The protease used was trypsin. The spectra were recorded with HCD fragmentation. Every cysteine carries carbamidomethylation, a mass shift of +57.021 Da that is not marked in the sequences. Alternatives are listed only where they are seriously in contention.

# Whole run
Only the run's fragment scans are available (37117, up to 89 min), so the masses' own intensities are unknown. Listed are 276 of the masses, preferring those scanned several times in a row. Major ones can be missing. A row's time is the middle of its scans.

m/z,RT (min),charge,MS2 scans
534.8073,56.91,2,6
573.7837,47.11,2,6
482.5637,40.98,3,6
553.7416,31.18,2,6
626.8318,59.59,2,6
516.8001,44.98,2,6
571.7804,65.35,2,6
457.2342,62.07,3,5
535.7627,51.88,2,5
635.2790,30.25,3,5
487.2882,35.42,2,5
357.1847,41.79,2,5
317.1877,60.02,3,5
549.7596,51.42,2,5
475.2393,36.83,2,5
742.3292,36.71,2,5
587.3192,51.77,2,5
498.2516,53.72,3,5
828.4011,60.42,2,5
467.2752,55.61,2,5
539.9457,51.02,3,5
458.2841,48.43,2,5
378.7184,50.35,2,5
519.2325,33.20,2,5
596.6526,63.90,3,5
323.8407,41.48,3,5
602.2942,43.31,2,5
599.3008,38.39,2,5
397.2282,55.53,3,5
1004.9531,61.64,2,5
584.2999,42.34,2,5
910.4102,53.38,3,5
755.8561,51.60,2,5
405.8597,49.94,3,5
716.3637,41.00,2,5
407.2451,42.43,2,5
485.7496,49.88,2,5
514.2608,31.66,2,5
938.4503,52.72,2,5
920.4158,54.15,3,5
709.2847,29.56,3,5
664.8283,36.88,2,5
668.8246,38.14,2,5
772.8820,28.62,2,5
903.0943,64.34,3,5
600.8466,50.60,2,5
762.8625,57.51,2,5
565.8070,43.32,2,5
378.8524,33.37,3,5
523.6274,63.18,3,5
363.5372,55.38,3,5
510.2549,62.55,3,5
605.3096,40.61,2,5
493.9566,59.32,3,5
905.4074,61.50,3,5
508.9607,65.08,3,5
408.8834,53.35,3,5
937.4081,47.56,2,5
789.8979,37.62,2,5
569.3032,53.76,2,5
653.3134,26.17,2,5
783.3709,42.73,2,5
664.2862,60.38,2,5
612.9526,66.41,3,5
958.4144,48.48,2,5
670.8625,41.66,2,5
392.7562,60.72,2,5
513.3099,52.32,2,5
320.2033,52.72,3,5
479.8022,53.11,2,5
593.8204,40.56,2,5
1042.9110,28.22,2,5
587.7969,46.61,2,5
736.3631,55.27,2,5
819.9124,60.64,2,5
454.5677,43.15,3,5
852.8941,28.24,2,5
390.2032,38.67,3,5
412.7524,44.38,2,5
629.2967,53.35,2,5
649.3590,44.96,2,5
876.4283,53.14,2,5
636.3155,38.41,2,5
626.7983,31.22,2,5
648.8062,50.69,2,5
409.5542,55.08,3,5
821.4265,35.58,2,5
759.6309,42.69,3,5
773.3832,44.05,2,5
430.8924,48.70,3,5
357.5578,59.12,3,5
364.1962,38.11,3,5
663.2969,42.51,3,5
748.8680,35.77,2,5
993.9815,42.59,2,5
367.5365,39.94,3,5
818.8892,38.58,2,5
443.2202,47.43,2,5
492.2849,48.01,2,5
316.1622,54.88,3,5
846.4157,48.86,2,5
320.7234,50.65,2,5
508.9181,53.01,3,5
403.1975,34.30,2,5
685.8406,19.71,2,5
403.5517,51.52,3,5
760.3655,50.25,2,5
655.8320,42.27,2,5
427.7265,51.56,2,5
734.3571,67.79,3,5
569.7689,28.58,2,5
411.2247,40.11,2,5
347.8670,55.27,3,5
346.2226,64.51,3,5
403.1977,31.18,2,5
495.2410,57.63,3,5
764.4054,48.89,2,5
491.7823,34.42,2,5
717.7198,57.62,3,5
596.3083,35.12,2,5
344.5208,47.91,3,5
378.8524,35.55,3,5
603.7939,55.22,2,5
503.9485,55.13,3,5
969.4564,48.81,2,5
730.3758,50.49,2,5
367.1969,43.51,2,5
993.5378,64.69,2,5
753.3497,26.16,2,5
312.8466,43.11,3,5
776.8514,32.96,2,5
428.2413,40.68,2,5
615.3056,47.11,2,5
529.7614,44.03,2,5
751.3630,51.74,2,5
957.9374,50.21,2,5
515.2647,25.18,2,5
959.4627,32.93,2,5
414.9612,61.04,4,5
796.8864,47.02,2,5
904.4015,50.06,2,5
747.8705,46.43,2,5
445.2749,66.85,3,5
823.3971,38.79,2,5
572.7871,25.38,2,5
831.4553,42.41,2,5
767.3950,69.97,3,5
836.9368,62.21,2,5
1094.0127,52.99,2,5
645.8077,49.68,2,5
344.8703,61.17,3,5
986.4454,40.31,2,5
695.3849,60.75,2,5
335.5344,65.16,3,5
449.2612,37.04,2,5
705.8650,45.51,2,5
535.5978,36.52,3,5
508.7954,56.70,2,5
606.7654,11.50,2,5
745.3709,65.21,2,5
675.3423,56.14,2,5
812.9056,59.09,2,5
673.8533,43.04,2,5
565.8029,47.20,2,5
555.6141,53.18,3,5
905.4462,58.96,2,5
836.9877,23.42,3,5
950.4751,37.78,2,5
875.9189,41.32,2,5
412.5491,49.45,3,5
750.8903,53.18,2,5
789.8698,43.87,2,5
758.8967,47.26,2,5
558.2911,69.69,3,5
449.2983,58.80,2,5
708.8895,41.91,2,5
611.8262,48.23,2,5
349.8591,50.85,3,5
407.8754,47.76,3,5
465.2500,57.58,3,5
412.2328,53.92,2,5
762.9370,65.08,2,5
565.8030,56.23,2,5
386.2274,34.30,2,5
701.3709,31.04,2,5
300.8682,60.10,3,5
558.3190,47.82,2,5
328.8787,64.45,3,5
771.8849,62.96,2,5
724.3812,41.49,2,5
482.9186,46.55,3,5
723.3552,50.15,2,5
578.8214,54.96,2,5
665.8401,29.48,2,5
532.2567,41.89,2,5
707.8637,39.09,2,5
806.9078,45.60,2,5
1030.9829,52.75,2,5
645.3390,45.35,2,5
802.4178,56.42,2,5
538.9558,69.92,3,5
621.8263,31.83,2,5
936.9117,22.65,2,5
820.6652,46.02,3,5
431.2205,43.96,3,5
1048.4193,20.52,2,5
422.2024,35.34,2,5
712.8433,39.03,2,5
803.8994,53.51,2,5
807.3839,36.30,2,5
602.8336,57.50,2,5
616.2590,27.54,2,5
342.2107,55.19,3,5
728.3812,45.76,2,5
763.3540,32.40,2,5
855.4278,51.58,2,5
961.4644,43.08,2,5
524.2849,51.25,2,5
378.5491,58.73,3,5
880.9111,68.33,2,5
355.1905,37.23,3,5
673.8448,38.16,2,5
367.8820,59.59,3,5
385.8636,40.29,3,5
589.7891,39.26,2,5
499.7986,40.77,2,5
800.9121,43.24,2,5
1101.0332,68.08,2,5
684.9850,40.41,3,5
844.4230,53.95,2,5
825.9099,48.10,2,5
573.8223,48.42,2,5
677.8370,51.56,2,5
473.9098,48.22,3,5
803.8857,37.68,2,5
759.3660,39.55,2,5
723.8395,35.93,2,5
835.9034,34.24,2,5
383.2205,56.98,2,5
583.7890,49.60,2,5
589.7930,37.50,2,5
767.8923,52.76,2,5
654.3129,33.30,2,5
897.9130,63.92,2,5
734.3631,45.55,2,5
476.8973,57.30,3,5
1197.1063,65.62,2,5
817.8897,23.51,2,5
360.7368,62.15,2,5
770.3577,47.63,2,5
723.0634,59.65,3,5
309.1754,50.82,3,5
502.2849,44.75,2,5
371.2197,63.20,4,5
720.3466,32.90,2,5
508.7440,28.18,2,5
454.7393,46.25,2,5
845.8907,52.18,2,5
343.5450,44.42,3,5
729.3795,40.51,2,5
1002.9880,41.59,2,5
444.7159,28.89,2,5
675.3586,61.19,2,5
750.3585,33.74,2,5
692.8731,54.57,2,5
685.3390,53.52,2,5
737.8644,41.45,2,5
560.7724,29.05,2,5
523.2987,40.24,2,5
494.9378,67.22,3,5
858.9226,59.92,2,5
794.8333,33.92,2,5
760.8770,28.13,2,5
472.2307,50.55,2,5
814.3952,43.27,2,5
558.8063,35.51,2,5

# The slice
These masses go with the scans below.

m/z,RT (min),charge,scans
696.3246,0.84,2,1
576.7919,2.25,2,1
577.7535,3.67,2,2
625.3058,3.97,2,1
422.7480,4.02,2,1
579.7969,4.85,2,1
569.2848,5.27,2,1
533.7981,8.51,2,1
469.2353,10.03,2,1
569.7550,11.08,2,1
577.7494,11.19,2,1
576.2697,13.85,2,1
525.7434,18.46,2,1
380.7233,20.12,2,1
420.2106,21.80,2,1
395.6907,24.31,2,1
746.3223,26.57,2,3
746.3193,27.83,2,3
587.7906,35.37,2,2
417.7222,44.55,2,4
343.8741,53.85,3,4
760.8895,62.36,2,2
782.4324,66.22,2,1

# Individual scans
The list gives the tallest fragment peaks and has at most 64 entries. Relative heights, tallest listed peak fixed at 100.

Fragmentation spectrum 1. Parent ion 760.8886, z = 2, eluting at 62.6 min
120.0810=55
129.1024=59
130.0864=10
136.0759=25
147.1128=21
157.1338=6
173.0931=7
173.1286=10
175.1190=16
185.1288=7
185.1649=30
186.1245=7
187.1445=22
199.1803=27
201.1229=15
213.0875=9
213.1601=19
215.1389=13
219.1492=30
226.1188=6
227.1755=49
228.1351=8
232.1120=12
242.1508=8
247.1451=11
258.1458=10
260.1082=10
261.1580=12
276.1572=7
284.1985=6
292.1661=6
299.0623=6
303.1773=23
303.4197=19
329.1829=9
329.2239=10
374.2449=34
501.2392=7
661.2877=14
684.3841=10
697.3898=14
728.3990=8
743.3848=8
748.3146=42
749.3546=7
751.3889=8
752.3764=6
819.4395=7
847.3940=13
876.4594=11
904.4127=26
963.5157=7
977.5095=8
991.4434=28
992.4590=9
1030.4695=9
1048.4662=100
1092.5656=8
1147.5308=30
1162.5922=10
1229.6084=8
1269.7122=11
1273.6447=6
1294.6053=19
Peaks accounted for: y1 +R at 175.1190, y3 +GA at 303.1773, y7 at 661.2877, y8 +S at 748.3146, y9 +V at 847.3940, y10 +G at 904.4127, y11 +S at 991.4434, y12 +G at 1048.4662, y13 +V at 1147.5308, y14 +F at 1294.6053, b2 +LL at 227.1755, b3 +F at 374.2449, a2 at 199.1803, precursor-NH3^2+ at 752.3764, int(FV-CO) at 219.1492, int(FV) at 247.1451, int(LF) at 261.1580, immonium F at 120.0810
Putative IDs: {"LLFVGSGVSGGEDGAR": "near certain, 99%"}

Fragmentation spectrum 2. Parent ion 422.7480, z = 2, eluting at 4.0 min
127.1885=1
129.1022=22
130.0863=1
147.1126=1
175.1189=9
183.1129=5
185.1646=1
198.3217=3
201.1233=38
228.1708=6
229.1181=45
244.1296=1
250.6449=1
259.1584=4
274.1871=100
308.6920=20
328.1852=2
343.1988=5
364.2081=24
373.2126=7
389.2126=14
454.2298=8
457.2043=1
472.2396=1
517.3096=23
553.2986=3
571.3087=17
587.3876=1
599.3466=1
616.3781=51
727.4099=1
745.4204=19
Peaks accounted for: y1 +R at 175.1189, y2 +V at 274.1871, y3 +D at 389.2126, y4 +K at 517.3096, y4^2+ at 259.1584, y5 +V at 616.3781, y5^2+ at 308.6920, y6 +E at 745.4204, y6^2+ at 373.2126, b2 +VE at 229.1181, b3 +V at 328.1852, b5 +KD at 571.3087, y4-NH3^2+ at 250.6449, y5-NH3 at 599.3466, y6-H2O at 727.4099, y6-H2O^2+ at 364.2081, b5-H2O at 553.2986, a2 at 201.1233, int(VK) at 228.1708, int(KD) at 244.1296, int(VKD) at 343.1988, int(EVKD) at 472.2396
Putative IDs: {"VEVKDVR": "near certain, 99%"}

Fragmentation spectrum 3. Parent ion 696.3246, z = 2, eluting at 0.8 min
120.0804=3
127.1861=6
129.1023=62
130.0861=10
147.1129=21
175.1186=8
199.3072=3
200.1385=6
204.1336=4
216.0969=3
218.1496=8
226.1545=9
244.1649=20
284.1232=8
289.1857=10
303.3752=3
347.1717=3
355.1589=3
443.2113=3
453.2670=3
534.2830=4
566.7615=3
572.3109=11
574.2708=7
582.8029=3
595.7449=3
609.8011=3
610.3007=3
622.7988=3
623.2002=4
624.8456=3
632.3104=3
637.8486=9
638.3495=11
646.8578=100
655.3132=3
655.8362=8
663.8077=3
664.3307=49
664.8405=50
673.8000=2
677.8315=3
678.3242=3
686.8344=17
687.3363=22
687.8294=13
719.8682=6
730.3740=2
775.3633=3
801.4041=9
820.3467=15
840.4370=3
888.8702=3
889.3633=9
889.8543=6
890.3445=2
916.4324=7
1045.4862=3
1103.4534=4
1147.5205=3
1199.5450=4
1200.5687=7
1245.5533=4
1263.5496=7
Peaks accounted for: y1 +K at 147.1129, y2 +A at 218.1496, y3 +A at 289.1857, y6 +PAD at 572.3109, y8 +SA at 730.3740, y9 +A at 801.4041, y10 +D at 916.4324, y11 +E at 1045.4862, y13 +AM(+15.99) at 1263.5496, b2 +KA at 200.1385, b3 +M(+15.99) at 347.1717, b8 at 820.3467, b11 +PAD at 1103.4534, b13 +AA at 1245.5533, y1-H2O at 129.1023, y1-NH3 at 130.0861, y13-CH4SO at 1199.5450, precursor-CH4SO^2+ at 664.3307
Putative IDs: {"KAM(+15.99)EDASAPADAAK": "near certain, 99%"}

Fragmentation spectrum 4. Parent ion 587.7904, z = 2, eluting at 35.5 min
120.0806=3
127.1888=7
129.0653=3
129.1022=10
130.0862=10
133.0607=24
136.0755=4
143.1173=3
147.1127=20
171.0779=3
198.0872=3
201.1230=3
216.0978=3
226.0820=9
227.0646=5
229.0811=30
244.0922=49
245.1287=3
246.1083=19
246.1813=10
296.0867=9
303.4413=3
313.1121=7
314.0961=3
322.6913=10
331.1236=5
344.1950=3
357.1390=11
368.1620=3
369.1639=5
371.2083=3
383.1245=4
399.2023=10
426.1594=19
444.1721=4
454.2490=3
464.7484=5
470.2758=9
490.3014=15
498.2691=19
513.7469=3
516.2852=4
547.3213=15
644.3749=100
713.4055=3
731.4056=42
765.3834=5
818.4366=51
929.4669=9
Peaks accounted for: y1 +K at 147.1127, y2 +V at 246.1813, y4 +PF at 490.3014, y5 +G at 547.3213, y6 +P at 644.3749, y6^2+ at 322.6913, y7 +S at 731.4056, y8 +S at 818.4366, b2 +(+42.01)-AD at 229.0811, b3 +Q at 357.1390, b4 +S at 444.1721, y1-H2O at 129.1022, y1-NH3 at 130.0862, y9-NH3 at 929.4669, y9-H2O^2+ at 464.7484, b4-H2O at 426.1594, int(QS-H2O) at 198.0872, int(QS) at 216.0978, int(DQ) at 244.0922, int(PF) at 245.1287, int(DQS-H2O) at 313.1121, int(DQS) at 331.1236, int(PFV) at 344.1950, int(PGPF) at 399.2023, int(PGPFV) at 498.2691, immonium F at 120.0806
Putative IDs: {"(+42.01)-ADQSSPGPFVK": "near certain, 99%"}

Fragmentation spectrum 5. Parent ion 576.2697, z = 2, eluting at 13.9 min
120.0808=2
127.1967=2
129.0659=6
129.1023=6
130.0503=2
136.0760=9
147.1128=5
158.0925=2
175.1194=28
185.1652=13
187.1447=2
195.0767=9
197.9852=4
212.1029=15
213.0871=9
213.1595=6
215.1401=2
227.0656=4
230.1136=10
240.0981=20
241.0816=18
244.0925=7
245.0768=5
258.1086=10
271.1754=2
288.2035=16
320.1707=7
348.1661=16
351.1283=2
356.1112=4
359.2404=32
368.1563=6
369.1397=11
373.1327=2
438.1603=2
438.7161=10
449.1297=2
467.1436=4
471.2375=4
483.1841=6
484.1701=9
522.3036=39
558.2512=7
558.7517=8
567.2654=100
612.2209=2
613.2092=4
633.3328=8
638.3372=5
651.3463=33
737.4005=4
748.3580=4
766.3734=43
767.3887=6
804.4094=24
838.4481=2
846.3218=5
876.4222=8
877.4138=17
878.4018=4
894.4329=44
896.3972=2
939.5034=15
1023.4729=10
Peaks accounted for: y1 +R at 175.1194, y2 +L at 288.2035, y3 +A at 359.2404, y4 +Y at 522.3036, y5 +E at 651.3463, y6 +D at 766.3734, y7 +Q at 894.4329, y8 +E at 1023.4729, b2 +QE at 258.1086, y1-NH3 at 158.0925, y2-NH3 at 271.1754, y5-H2O at 633.3328, y6-H2O at 748.3580, y7-H2O at 876.4222, y7-NH3 at 877.4138, y7-H2O^2+ at 438.7161, b2-H2O at 240.0981, b2-NH3 at 241.0816, b3-H2O at 368.1563, b3-NH3 at 369.1397, b4-H2O at 483.1841, b4-NH3 at 484.1701, b5-H2O at 612.2209, b5-NH3 at 613.2092, b7-H2O at 846.3218, a2 at 230.1136, precursor-H2O^2+ at 567.2654, int(DE-H2O) at 227.0656, int(QD) at 244.0925, int(DE) at 245.0768, int(EQD) at 373.1327, immonium Y at 136.0760
Putative IDs: {"QEQDEYALR": "near certain, 99%"}
Probably co-isolated: VLTTVTTTSTK (2+), giving y1 at 147.1128, b2 at 213.1595, y6 at 638.3372, y7 at 737.4005, y8 at 838.4481, y9 at 939.5034

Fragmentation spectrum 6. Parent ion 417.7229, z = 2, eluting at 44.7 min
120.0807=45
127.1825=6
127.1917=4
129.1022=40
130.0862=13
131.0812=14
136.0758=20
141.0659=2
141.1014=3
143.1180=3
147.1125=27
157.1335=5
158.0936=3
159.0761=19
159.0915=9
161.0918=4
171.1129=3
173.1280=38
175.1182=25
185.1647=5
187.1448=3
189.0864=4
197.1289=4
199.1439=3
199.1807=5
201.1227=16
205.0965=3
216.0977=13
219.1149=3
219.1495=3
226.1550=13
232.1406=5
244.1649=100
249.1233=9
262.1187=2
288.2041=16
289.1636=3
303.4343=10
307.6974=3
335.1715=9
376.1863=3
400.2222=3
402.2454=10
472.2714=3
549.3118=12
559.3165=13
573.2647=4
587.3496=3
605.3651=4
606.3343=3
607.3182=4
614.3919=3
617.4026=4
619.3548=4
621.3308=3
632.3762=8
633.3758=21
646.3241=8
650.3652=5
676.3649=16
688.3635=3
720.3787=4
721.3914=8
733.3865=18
Peaks accounted for: y1 +K at 147.1125, y2 +P at 244.1649, y4 +LD at 472.2714, y6 +GF at 676.3649, y7 +G at 733.3865, b2 +TG at 159.0761, b3 +G at 216.0977, y1-H2O at 129.1022, y1-NH3 at 130.0862, y2-H2O at 226.1550, b2-H2O at 141.0659, b6-H2O at 573.2647, a2 at 131.0812, int(GF) at 205.0965, int(GGF) at 262.1187, int(FLD) at 376.1863, immonium F at 120.0807
Putative IDs: {"TGGFLDPK": "near certain, 99%"}

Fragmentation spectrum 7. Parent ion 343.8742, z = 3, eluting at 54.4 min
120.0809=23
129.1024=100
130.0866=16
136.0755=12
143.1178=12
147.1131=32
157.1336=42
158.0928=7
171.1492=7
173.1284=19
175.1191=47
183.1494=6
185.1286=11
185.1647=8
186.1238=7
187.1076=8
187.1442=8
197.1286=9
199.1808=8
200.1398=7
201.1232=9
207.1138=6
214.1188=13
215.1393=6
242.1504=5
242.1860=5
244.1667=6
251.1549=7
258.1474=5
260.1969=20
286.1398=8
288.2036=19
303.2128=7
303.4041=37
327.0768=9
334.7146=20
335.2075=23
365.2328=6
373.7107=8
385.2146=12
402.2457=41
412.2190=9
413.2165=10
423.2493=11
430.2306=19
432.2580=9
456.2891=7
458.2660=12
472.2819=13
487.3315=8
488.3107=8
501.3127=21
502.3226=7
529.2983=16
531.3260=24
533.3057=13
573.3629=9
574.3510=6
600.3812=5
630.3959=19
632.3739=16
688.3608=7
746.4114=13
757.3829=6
Peaks accounted for: y1 +R at 175.1191, y3 +KE at 432.2580, y4 +V at 531.3260, y5 +V at 630.3959, y6^2+ +V at 365.2328, y8^2+ +AD at 458.2660, b2 +IA at 185.1286, y1-NH3 at 158.0928, a2 at 157.1336
Putative IDs: {"IADVVVKER picked at isotope +1": "very likely, 95%"}
Probably co-isolated: DSKVVVNLR (3+), giving y2 at 288.2036, y3 at 402.2457, b4 at 430.2306, y4 at 501.3127, b5 at 529.2983, y5 at 600.3812

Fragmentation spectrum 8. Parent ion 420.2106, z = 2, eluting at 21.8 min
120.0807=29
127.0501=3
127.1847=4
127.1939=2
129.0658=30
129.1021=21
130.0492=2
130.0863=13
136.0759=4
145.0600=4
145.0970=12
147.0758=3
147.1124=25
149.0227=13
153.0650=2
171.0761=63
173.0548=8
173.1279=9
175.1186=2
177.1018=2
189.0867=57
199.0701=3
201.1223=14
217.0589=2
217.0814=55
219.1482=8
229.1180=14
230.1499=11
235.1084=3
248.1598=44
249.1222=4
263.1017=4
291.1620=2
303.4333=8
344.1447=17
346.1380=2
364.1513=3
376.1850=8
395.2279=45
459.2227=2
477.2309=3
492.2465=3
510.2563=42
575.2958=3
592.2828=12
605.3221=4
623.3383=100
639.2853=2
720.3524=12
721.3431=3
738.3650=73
Peaks accounted for: y1 +K at 147.1124, y2 +T at 248.1598, y3 +F at 395.2279, y4 +D at 510.2563, y5 +L at 623.3383, y6 +D at 738.3650, b2 +TD at 217.0814, y1-H2O at 129.1021, y1-NH3 at 130.0863, y2-H2O at 230.1499, y4-H2O at 492.2465, y5-H2O at 605.3221, y6-H2O at 720.3524, y6-NH3 at 721.3431, b2-H2O at 199.0701, a2 at 189.0867, int(DL-CO) at 201.1223, int(DL) at 229.1180, int(DF-CO) at 235.1084, int(FT) at 249.1222, int(DF) at 263.1017, int(DLD) at 344.1447, int(DFT-H2O) at 346.1380, int(DFT) at 364.1513, int(LDF) at 376.1850, int(LDFT) at 477.2309, immonium F at 120.0807
Putative IDs: {"TDLDFTK": "near certain, 98%"}

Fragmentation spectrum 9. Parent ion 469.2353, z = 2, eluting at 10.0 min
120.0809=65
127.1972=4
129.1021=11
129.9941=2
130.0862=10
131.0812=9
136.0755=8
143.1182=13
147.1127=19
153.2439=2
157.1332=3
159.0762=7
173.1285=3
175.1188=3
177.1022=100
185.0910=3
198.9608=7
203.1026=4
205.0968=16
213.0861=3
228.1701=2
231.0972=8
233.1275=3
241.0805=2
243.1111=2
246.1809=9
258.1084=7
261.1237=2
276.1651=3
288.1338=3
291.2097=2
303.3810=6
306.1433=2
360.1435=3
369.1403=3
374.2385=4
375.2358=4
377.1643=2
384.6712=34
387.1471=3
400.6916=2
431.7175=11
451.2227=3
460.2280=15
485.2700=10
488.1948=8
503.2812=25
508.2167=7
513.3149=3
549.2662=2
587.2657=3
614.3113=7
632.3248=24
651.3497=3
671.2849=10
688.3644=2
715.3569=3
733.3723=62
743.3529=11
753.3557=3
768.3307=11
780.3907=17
Peaks accounted for: y1 +K at 147.1127, y2 +V at 246.1809, y3 +Q at 374.2385, y4 +E at 503.2812, y5 +E at 632.3248, y6 +T at 733.3723, b2 +GF at 205.0968, b3 +T at 306.1433, y1-H2O at 129.1021, y1-NH3 at 130.0862, y2-H2O at 228.1701, y4-H2O at 485.2700, y5-H2O at 614.3113, y6-H2O at 715.3569, y7-H2O^2+ at 431.7175, b3-H2O at 288.1338, a2 at 177.1022, precursor-H2O^2+ at 460.2280, int(TE-CO) at 203.1026, int(TE-H2O) at 213.0861, int(TE) at 231.0972, int(EQ) at 258.1084, int(TEEQ) at 488.1948, immonium F at 120.0809
Putative IDs: {"GFTEEQVK": "near certain, 99%"}

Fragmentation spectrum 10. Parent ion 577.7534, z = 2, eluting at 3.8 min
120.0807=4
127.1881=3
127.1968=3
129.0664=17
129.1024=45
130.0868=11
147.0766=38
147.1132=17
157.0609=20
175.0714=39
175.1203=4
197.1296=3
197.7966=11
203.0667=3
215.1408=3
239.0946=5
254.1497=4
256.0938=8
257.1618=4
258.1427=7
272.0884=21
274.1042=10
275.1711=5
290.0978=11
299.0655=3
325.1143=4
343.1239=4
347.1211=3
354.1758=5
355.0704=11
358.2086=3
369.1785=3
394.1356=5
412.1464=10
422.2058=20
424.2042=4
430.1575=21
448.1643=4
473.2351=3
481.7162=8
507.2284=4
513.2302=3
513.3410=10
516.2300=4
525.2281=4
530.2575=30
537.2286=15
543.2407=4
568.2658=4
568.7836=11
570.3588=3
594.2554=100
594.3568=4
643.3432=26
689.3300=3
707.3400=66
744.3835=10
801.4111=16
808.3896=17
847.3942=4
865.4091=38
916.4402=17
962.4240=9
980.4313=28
Peaks accounted for: y1 +K at 147.1132, y2 +Q at 275.1711, y3 +M(+15.99) at 422.2058, y4 +D at 537.2286, y5 +G at 594.2554, y6 +L at 707.3400, y6^2+ at 354.1758, y7 +T at 808.3896, y8 +G at 865.4091, y9 +D at 980.4313, b2 +SS at 175.0714, b3 +D at 290.0978, b4 +G at 347.1211, b5 +T at 448.1643, y1-H2O at 129.1024, y1-NH3 at 130.0868, y2-H2O at 257.1618, y2-NH3 at 258.1427, y3-CH4SO at 358.2086, y4-CH4SO at 473.2351, y5-CH4SO at 530.2575, y6-CH4SO at 643.3432, y6-H2O at 689.3300, y7-CH4SO at 744.3835, y8-CH4SO at 801.4111, y8-H2O at 847.3942, y8-H2O^2+ at 424.2042, y9-CH4SO at 916.4402, y9-H2O at 962.4240, y9-H2O^2+ at 481.7162, y10-H2O^2+ at 525.2281, b2-H2O at 157.0609, b3-H2O at 272.0884, b5-H2O at 430.1575, b6-H2O at 543.2407, a2 at 147.0766, int(TL-H2O) at 197.1296, int(SD) at 203.0667, int(TL) at 215.1408, int(DGT-H2O) at 256.0938, int(DGT) at 274.1042
Putative IDs: {"SSDGTLGDM(+15.99)QK": "near certain, 99%"}

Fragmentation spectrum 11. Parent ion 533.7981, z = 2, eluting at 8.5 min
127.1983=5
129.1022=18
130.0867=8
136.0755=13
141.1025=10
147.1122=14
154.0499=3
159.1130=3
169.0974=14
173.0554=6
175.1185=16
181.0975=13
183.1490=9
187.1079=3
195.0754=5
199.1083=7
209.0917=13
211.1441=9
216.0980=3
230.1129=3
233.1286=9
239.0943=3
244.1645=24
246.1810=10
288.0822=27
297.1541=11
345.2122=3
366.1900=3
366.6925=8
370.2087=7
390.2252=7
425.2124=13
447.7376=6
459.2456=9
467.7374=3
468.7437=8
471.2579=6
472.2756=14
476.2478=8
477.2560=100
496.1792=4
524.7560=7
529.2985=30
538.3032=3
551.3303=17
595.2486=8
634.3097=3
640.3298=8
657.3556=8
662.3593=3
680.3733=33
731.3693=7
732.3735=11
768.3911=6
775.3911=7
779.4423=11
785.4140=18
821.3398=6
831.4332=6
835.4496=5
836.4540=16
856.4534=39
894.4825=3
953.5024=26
Peaks accounted for: y1 +K at 147.1122, y2 +P at 244.1645, y3 +T at 345.2122, y5 +PS at 529.2985, y6 +Q at 657.3556, y7 +Q at 785.4140, y8 +A at 856.4534, y9 +P at 953.5024, y9^2+ at 477.2560, b2 +IP at 211.1441, b5 +AQQ at 538.3032, y1-H2O at 129.1022, y1-NH3 at 130.0867, y6-NH3 at 640.3298, y7-NH3 at 768.3911, y9-NH3^2+ at 468.7437, a2 at 183.1490, int(PA-CO) at 141.1025, int(PA) at 169.0974, int(TP-H2O) at 181.0975, int(TP) at 199.1083, int(PAQ) at 297.1541, int(PAQQ) at 425.2124
Putative IDs: {"IPAQQPSTPK": "near certain, 99%"}

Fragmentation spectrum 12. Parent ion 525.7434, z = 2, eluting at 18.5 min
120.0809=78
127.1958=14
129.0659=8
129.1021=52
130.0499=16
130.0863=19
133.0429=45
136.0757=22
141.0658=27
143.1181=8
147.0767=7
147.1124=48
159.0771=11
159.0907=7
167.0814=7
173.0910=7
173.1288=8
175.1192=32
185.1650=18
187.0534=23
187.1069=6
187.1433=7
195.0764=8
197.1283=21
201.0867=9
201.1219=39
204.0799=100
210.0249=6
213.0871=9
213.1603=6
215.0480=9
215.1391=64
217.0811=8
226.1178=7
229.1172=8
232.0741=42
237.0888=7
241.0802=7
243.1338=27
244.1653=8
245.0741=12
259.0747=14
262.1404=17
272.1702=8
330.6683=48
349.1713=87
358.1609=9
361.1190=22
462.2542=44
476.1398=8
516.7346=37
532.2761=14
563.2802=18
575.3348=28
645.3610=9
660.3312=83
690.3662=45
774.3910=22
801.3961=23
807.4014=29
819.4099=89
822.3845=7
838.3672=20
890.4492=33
Peaks accounted for: y1 +K at 147.1124, y2 +D at 262.1404, y3 +S at 349.1713, y4 +I at 462.2542, y5 +L at 575.3348, y6 +D at 690.3662, y7 +E at 819.4099, y8 +A at 890.4492, b2 +CA at 232.0741, b3 +E at 361.1190, b4 +D at 476.1398, y1-H2O at 129.1021, y1-NH3 at 130.0863, y7-H2O at 801.3961, a1 at 133.0429, a2 at 204.0799, precursor-H2O^2+ at 516.7346, int(AE-CO) at 173.0910, int(IS-CO) at 173.1288, int(AE) at 201.0867, int(IS) at 201.1219, int(ED-CO) at 217.0811, int(DL) at 229.1172, int(ED) at 245.0741, int(EDL) at 358.1609
Putative IDs: {"CAEDLISDK": "near certain, 99%"}

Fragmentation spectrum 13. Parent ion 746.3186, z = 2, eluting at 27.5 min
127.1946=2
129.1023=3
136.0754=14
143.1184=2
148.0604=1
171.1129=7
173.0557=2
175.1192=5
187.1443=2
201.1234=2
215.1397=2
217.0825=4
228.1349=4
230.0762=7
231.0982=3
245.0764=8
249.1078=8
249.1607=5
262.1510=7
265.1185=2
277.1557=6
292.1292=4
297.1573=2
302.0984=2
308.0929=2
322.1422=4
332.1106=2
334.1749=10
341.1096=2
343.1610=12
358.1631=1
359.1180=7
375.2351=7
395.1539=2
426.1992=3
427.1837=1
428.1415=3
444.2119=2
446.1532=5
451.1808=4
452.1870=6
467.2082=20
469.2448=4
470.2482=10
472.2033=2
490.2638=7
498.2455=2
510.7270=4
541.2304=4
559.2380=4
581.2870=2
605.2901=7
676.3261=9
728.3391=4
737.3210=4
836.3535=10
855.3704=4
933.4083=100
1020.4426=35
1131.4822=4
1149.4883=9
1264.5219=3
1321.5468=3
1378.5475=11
Peaks accounted for: y1 +R at 175.1192, y2 +S at 262.1510, y3 +I at 375.2351, y4 +D at 490.2638, y5 +D at 605.2901, y6 +A at 676.3261, y7 +C at 836.3535, y8 +P at 933.4083, y8^2+ at 467.2082, y9 +S at 1020.4426, y9^2+ at 510.7270, y10 +E at 1149.4883, y11 +D at 1264.5219, y12 +G at 1321.5468, y13 +G at 1378.5475, b2 +IG at 171.1129, b3 +G at 228.1349, b4 +D at 343.1610, b5 +E at 472.2033, b6 +S at 559.2380, y10-H2O at 1131.4822, b6-H2O at 541.2304, a2 at 143.1184, a5 at 444.2119, precursor-H2O^2+ at 737.3210, int(GD) at 173.0557, int(IS) at 201.1234, int(ES) at 217.0825, int(GGD) at 230.0762, int(DE) at 245.0764, int(GDE) at 302.0984, int(DES) at 332.1106, int(GGDE) at 359.1180
Putative IDs: {"IGGDESPCADDISR": "very likely, 90%"}

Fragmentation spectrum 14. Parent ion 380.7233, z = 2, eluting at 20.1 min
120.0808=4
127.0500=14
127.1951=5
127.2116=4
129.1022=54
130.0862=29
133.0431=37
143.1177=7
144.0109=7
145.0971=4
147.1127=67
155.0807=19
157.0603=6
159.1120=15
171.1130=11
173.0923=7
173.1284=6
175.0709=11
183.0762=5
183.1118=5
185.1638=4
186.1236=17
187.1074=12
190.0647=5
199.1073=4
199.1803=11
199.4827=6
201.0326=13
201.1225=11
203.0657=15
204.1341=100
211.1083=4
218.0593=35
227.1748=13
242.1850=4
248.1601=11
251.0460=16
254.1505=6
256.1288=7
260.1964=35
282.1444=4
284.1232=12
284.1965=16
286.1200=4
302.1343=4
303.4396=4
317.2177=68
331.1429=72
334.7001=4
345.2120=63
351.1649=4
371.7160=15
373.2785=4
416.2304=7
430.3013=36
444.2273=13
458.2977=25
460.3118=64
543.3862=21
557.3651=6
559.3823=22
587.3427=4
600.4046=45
Peaks accounted for: y1 +K at 147.1127, y2 +G at 204.1341, y3 +I at 317.2177, y4 +I at 430.3013, y5 +L at 543.3862, y6 +G at 600.4046, b2 +CG at 218.0593, b3 +L at 331.1429, b4 +I at 444.2273, y1-H2O at 129.1022, y1-NH3 at 130.0862, y2-H2O at 186.1236, y2-NH3 at 187.1074, a1 at 133.0431, a2 at 190.0647, a4 at 416.2304, precursor-H2O^2+ at 371.7160, int(GL-CO) at 143.1177, int(GL) at 171.1130, int(LI-CO) at 199.1803, int(LI) at 227.1748, int(GLI) at 284.1965
Putative IDs: {"CGLIIGK": "near certain, 99%"}

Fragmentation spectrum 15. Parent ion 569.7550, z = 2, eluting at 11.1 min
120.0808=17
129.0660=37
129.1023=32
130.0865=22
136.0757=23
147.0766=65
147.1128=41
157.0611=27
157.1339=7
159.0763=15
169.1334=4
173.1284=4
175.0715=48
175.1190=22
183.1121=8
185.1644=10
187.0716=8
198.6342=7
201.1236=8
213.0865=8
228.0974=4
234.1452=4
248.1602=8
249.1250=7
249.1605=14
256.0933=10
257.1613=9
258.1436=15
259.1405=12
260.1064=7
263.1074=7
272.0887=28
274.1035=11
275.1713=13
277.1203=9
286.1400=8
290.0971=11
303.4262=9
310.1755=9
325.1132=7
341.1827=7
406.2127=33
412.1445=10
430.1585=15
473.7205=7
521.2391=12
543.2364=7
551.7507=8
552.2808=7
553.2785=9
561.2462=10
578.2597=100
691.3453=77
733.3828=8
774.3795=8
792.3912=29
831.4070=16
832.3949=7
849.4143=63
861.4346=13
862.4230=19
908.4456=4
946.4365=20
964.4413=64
Relative to scan 10, this peptide measures about 16.00 Da lighter. Recurring here: scan 10's b2, b3, y1 and y2. Shifted by that mass: that scan's y3 to 406.2127, y4 to 521.2391, y5 to 578.2597, y6 to 691.3453, y7 to 792.3912.
Peaks accounted for: y1 +K at 147.1128, y2 +Q at 275.1713, y3 +M at 406.2127, y4 +D at 521.2391, y5 +G at 578.2597, y6 +L at 691.3453, y7 +T at 792.3912, y8 +G at 849.4143, y9 +D at 964.4413, b2 +SS at 175.0715, b3 +D at 290.0971, b6 +GTL at 561.2462, y1-H2O at 129.1023, y1-NH3 at 130.0865, y2-H2O at 257.1613, y2-NH3 at 258.1436, y7-H2O at 774.3795, y8-H2O at 831.4070, y8-NH3 at 832.3949, y9-H2O at 946.4365, y9-H2O^2+ at 473.7205, b2-H2O at 157.0611, b3-H2O at 272.0887, b5-H2O at 430.1585, b6-H2O at 543.2364, a2 at 147.0766, int(GT) at 159.0763, int(DGT-H2O) at 256.0933, int(MQ) at 260.1064, int(DGT) at 274.1035, int(LGD) at 286.1400
Putative IDs: {"SSDGTLGDMQK": "near certain, 99%"}

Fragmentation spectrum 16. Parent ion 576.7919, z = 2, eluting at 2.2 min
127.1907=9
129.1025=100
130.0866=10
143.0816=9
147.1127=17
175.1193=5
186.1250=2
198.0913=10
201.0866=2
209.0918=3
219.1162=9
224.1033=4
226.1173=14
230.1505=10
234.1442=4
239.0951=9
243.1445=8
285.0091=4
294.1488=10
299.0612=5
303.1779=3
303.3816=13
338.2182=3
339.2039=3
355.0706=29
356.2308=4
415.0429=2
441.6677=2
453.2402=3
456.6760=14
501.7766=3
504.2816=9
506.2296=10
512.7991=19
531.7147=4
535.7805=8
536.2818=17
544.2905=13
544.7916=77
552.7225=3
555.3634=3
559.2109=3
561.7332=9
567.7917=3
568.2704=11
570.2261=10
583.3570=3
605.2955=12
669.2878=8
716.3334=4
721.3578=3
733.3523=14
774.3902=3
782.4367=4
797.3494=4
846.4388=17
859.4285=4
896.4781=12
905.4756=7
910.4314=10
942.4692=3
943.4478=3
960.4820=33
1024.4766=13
Peaks accounted for: y1 +K at 147.1127, y2 +M(+15.99) at 294.1488, y4 +M(+15.99)E at 570.2261, y5 +V at 669.2878, y6 +Q at 797.3494, y7 +I at 910.4314, y8 +N at 1024.4766, b2 +KN at 243.1445, b3 +I at 356.2308, b5 +QV at 583.3570, b7 +M(+15.99)E at 859.4285, y1-H2O at 129.1025, y1-NH3 at 130.0866, y2-CH4SO at 230.1505, y4-CH4SO at 506.2296, y5-CH4SO at 605.2955, y6-CH4SO at 733.3523, y7-CH4SO at 846.4388, y8-CH4SO at 960.4820, b2-NH3 at 226.1173, b3-H2O at 338.2182, b3-NH3 at 339.2039, b8-CH4SO at 942.4692, a5 at 555.3634, precursor-CH4SO^2+ at 544.7916, precursor-H2O^2+ at 567.7917, precursor-NH3^2+ at 568.2704
Putative IDs: {"KNIQVM(+15.99)EM(+15.99)K": "near certain, 99%"}

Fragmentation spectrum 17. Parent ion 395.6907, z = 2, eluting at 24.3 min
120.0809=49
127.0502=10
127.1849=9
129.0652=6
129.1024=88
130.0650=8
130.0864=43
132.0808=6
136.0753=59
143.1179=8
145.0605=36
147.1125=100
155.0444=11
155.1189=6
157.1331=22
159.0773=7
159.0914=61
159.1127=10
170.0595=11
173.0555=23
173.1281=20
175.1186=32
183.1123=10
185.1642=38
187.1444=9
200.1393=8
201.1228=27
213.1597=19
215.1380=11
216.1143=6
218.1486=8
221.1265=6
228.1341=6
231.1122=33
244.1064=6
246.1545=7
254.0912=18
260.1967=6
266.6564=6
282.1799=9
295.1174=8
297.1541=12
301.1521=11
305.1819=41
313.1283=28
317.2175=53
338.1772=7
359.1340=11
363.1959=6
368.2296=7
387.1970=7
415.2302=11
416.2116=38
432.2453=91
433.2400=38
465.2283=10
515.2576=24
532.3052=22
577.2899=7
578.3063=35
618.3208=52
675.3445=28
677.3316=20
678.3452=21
Peaks accounted for: y1 +K at 147.1125, y2 +I at 260.1967, y3 +G at 317.2175, y4 +D at 432.2453, y5 +W at 618.3208, y6 +G at 675.3445, y6^2+ at 338.1772, b2 +DG at 173.0555, b3 +W at 359.1340, y1-H2O at 129.1024, y1-NH3 at 130.0864, y5-NH3^2+ at 301.1521, b2-H2O at 155.0444, a2 at 145.0605, immonium W at 159.0914
Putative IDs: {"DGWDGIK": "near certain, 99%"}

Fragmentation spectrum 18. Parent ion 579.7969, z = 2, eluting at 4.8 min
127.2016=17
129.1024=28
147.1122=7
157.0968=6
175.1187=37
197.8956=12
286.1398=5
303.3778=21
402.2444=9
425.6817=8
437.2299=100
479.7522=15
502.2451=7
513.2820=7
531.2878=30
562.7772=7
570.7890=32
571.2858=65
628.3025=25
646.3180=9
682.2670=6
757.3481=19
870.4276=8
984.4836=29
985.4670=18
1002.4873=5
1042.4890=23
Peaks accounted for: y1 +R at 175.1187, y3 +LN at 402.2444, y4 +E at 531.2878, y5 +D at 646.3180, y7^2+ +AR at 437.2299, y8 +E at 1002.4873, b2 +VG at 157.0968, b3 +E at 286.1398, b5 +AR at 513.2820, b6 +D at 628.3025, b7 +E at 757.3481, b8 +L at 870.4276, b9 +N at 984.4836, y8-NH3 at 985.4670, y9-NH3 at 1042.4890, a2 at 129.1024, precursor-H2O^2+ at 570.7890, precursor-NH3^2+ at 571.2858
Putative IDs: {"VGEARDELNR": "near certain, 99%"}

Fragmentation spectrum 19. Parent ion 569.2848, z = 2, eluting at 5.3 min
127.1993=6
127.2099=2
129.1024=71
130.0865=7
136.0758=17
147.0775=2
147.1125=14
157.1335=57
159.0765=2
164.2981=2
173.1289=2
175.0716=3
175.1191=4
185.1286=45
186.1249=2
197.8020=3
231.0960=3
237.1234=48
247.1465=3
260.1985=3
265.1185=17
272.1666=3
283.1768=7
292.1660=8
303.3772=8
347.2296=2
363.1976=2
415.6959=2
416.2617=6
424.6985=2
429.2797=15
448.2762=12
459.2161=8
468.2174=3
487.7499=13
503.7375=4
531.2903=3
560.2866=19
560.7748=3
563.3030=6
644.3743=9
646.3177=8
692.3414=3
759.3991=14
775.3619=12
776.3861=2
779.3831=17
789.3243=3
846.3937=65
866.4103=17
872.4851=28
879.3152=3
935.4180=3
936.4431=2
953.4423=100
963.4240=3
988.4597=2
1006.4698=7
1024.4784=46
Peaks accounted for: y1 +K at 147.1125, y3 +TV at 347.2296, y4 +T at 448.2762, y5 +D at 563.3030, y6 +E at 692.3414, y7 +S at 779.3831, y8 +S at 866.4103, y9 +S at 953.4423, y10 +A at 1024.4784, b2 +IA at 185.1286, y1-H2O at 129.1024, y1-NH3 at 130.0865, y8-H2O^2+ at 424.6985, y9-H2O^2+ at 468.2174, y10-H2O at 1006.4698, y10-H2O^2+ at 503.7375, a2 at 157.1335, precursor-NH3^2+ at 560.7748, int(SS-CO) at 147.0775, int(AS) at 159.0765, int(SS) at 175.0716
Putative IDs: {"IASSSEDTTVK": "near certain, 99%"}

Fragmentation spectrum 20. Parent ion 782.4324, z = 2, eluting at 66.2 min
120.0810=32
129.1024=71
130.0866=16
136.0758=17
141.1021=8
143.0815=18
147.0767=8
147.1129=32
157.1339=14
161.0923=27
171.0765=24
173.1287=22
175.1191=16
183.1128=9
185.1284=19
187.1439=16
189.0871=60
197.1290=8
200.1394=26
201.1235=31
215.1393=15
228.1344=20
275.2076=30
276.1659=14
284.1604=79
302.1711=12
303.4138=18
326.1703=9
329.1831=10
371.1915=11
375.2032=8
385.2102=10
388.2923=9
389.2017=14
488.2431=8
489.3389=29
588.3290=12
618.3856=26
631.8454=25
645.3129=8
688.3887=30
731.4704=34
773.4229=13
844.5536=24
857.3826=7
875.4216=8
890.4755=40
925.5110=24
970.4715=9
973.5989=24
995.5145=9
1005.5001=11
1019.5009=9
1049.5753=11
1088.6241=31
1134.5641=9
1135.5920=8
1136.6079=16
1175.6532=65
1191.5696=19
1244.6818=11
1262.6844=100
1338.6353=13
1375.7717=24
Peaks accounted for: y1 +K at 147.1129, y2 +K at 275.2076, y3 +I at 388.2923, y4 +T at 489.3389, y5 +E at 618.3856, y6 +L at 731.4704, y7 +L at 844.5536, y8 +E at 973.5989, y9 +D at 1088.6241, y10 +S at 1175.6532, y10^2+ at 588.3290, y11 +S at 1262.6844, y11^2+ at 631.8454, y12 +L at 1375.7717, y12^2+ at 688.3887, b2 +ST at 189.0871, b3 +L at 302.1711, b4 +S at 389.2017, y1-H2O at 129.1024, y1-NH3 at 130.0866, y11-H2O at 1244.6818, b2-H2O at 171.0765, b3-H2O at 284.1604, b4-H2O at 371.1915, a2 at 161.0923, precursor-H2O^2+ at 773.4229, int(LS-CO) at 173.1287, int(LS-H2O) at 183.1128, int(TL-CO) at 187.1439, int(TL-H2O) at 197.1290, int(LS) at 201.1235, int(TL) at 215.1393
Putative IDs: {"STLSSDELLETIKK": "near certain, 99%"}
Probably co-isolated: NIFGEDPQFTIER (2+), giving y1 at 175.1191, b2 at 228.1344, b3 at 375.2032, y7 at 890.4755, y8 at 1005.5001, y10 at 1191.5696, y11 at 1338.6353

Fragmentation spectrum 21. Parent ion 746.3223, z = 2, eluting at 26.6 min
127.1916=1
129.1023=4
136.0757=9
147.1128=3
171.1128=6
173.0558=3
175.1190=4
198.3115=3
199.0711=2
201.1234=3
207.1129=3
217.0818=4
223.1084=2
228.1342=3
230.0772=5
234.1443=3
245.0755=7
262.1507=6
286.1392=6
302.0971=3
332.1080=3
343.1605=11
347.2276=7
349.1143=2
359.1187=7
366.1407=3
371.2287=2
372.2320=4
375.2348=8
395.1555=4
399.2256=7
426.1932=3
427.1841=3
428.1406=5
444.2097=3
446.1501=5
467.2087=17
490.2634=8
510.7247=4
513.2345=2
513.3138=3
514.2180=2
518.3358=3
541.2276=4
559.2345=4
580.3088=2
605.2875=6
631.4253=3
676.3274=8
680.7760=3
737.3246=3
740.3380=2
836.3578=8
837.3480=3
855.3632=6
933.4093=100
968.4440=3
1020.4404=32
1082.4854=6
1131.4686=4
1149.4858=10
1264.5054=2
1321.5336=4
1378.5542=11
Same precursor as scan 13. The peaks in common include scan 13's y8, y8^2+, y9, y9^2+, y10, y11, y12 and y13.
Peaks accounted for: y1 +R at 175.1190, y2 +S at 262.1507, y3 +I at 375.2348, y4 +D at 490.2634, y5 +D at 605.2875, y6 +A at 676.3274, y7 +C at 836.3578, y8 +P at 933.4093, y8^2+ at 467.2087, y9 +S at 1020.4404, y9^2+ at 510.7247, y10 +E at 1149.4858, y11 +D at 1264.5054, y12 +G at 1321.5336, y13 +G at 1378.5542, b2 +IG at 171.1128, b3 +G at 228.1342, b4 +D at 343.1605, b6 +ES at 559.2345, y10-H2O at 1131.4686, y13-H2O^2+ at 680.7760, b6-H2O at 541.2276, precursor-H2O^2+ at 737.3246, int(GD) at 173.0558, int(ES-H2O) at 199.0711, int(IS) at 201.1234, int(ES) at 217.0818, int(GGD) at 230.0772, int(DE) at 245.0755, int(GDE) at 302.0971, int(DES) at 332.1080, int(GGDE) at 359.1187
Putative IDs: {"IGGDESPCADDISR": "near certain, 99%"}

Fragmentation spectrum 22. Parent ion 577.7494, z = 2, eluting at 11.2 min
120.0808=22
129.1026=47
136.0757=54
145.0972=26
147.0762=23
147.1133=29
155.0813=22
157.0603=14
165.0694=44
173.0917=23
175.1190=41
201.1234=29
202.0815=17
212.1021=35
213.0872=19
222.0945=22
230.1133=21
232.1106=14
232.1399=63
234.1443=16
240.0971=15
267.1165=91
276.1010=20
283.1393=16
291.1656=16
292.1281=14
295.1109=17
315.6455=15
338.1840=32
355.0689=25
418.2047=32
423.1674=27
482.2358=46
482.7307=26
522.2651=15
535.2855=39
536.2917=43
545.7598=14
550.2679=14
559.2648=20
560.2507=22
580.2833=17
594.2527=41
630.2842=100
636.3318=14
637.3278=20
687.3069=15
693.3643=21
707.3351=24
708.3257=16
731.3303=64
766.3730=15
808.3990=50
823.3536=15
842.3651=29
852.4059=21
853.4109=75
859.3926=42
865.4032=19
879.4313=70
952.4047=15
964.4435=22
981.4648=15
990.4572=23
Same precursor as scan 10, but 7 min later. Recurring here: scan 10's y1, y5, y6 and y8.
Peaks accounted for: y1 +K at 147.1133, y5 at 594.2527, y6 +L at 707.3351, y8 +GT at 865.4032, y1-H2O at 129.1026, b2-H2O at 157.0603, a2 at 147.0762
Putative IDs: {"SSDGTLGDM(+15.99)QK": "very likely, 90%"}

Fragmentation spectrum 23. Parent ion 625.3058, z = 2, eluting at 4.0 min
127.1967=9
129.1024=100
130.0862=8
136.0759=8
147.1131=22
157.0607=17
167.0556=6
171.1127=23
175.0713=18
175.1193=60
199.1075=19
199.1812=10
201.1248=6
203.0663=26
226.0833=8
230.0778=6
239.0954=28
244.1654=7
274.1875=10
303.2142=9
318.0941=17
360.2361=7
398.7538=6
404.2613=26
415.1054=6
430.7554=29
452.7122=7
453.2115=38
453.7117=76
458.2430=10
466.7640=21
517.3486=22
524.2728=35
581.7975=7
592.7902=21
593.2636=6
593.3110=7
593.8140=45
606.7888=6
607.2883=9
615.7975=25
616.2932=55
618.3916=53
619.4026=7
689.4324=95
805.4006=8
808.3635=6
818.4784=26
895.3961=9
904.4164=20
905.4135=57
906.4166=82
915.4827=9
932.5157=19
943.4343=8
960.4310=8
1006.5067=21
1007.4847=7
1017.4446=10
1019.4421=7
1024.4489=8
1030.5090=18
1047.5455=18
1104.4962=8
Peaks accounted for: y1 +R at 175.1193, y2 +K at 303.2142, y3 +T at 404.2613, y4 +L at 517.3486, y5 +T at 618.3916, y6 +A at 689.4324, y7 +E at 818.4784, y8 +N at 932.5157, y8^2+ at 466.7640, y9 +D at 1047.5455, y9^2+ at 524.2728, y10^2+ +D at 581.7975, b2 +SD at 203.0663, b3 +D at 318.0941, y8-NH3 at 915.4827, y8-NH3^2+ at 458.2430, y9-NH3 at 1030.5090, b4-NH3 at 415.1054, a2 at 175.0713, precursor-H2O^2+ at 616.2932
Putative IDs: {"SDDNEATLTKR": "near certain, 99%"}

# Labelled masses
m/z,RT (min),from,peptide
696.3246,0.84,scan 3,KAM(+15.99)EDASAPADAAK
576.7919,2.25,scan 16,KNIQVM(+15.99)EM(+15.99)K
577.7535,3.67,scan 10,SSDGTLGDM(+15.99)QK
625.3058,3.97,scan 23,SDDNEATLTKR
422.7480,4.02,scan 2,VEVKDVR
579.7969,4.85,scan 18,VGEARDELNR
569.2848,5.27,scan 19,IASSSEDTTVK
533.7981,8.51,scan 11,IPAQQPSTPK
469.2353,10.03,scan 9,GFTEEQVK
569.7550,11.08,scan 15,SSDGTLGDMQK
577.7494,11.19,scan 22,SSDGTLGDM(+15.99)QK
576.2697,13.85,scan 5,QEQDEYALR
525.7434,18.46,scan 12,CAEDLISDK
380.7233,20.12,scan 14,CGLIIGK
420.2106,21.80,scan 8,TDLDFTK
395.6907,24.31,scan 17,DGWDGIK
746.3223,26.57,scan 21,IGGDESPCADDISR
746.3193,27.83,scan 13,IGGDESPCADDISR
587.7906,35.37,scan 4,(+42.01)-ADQSSPGPFVK
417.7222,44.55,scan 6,TGGFLDPK
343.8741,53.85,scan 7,IADVVVKER picked at isotope +1
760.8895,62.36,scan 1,LLFVGSGVSGGEDGAR
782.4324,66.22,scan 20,STLSSDELLETIKK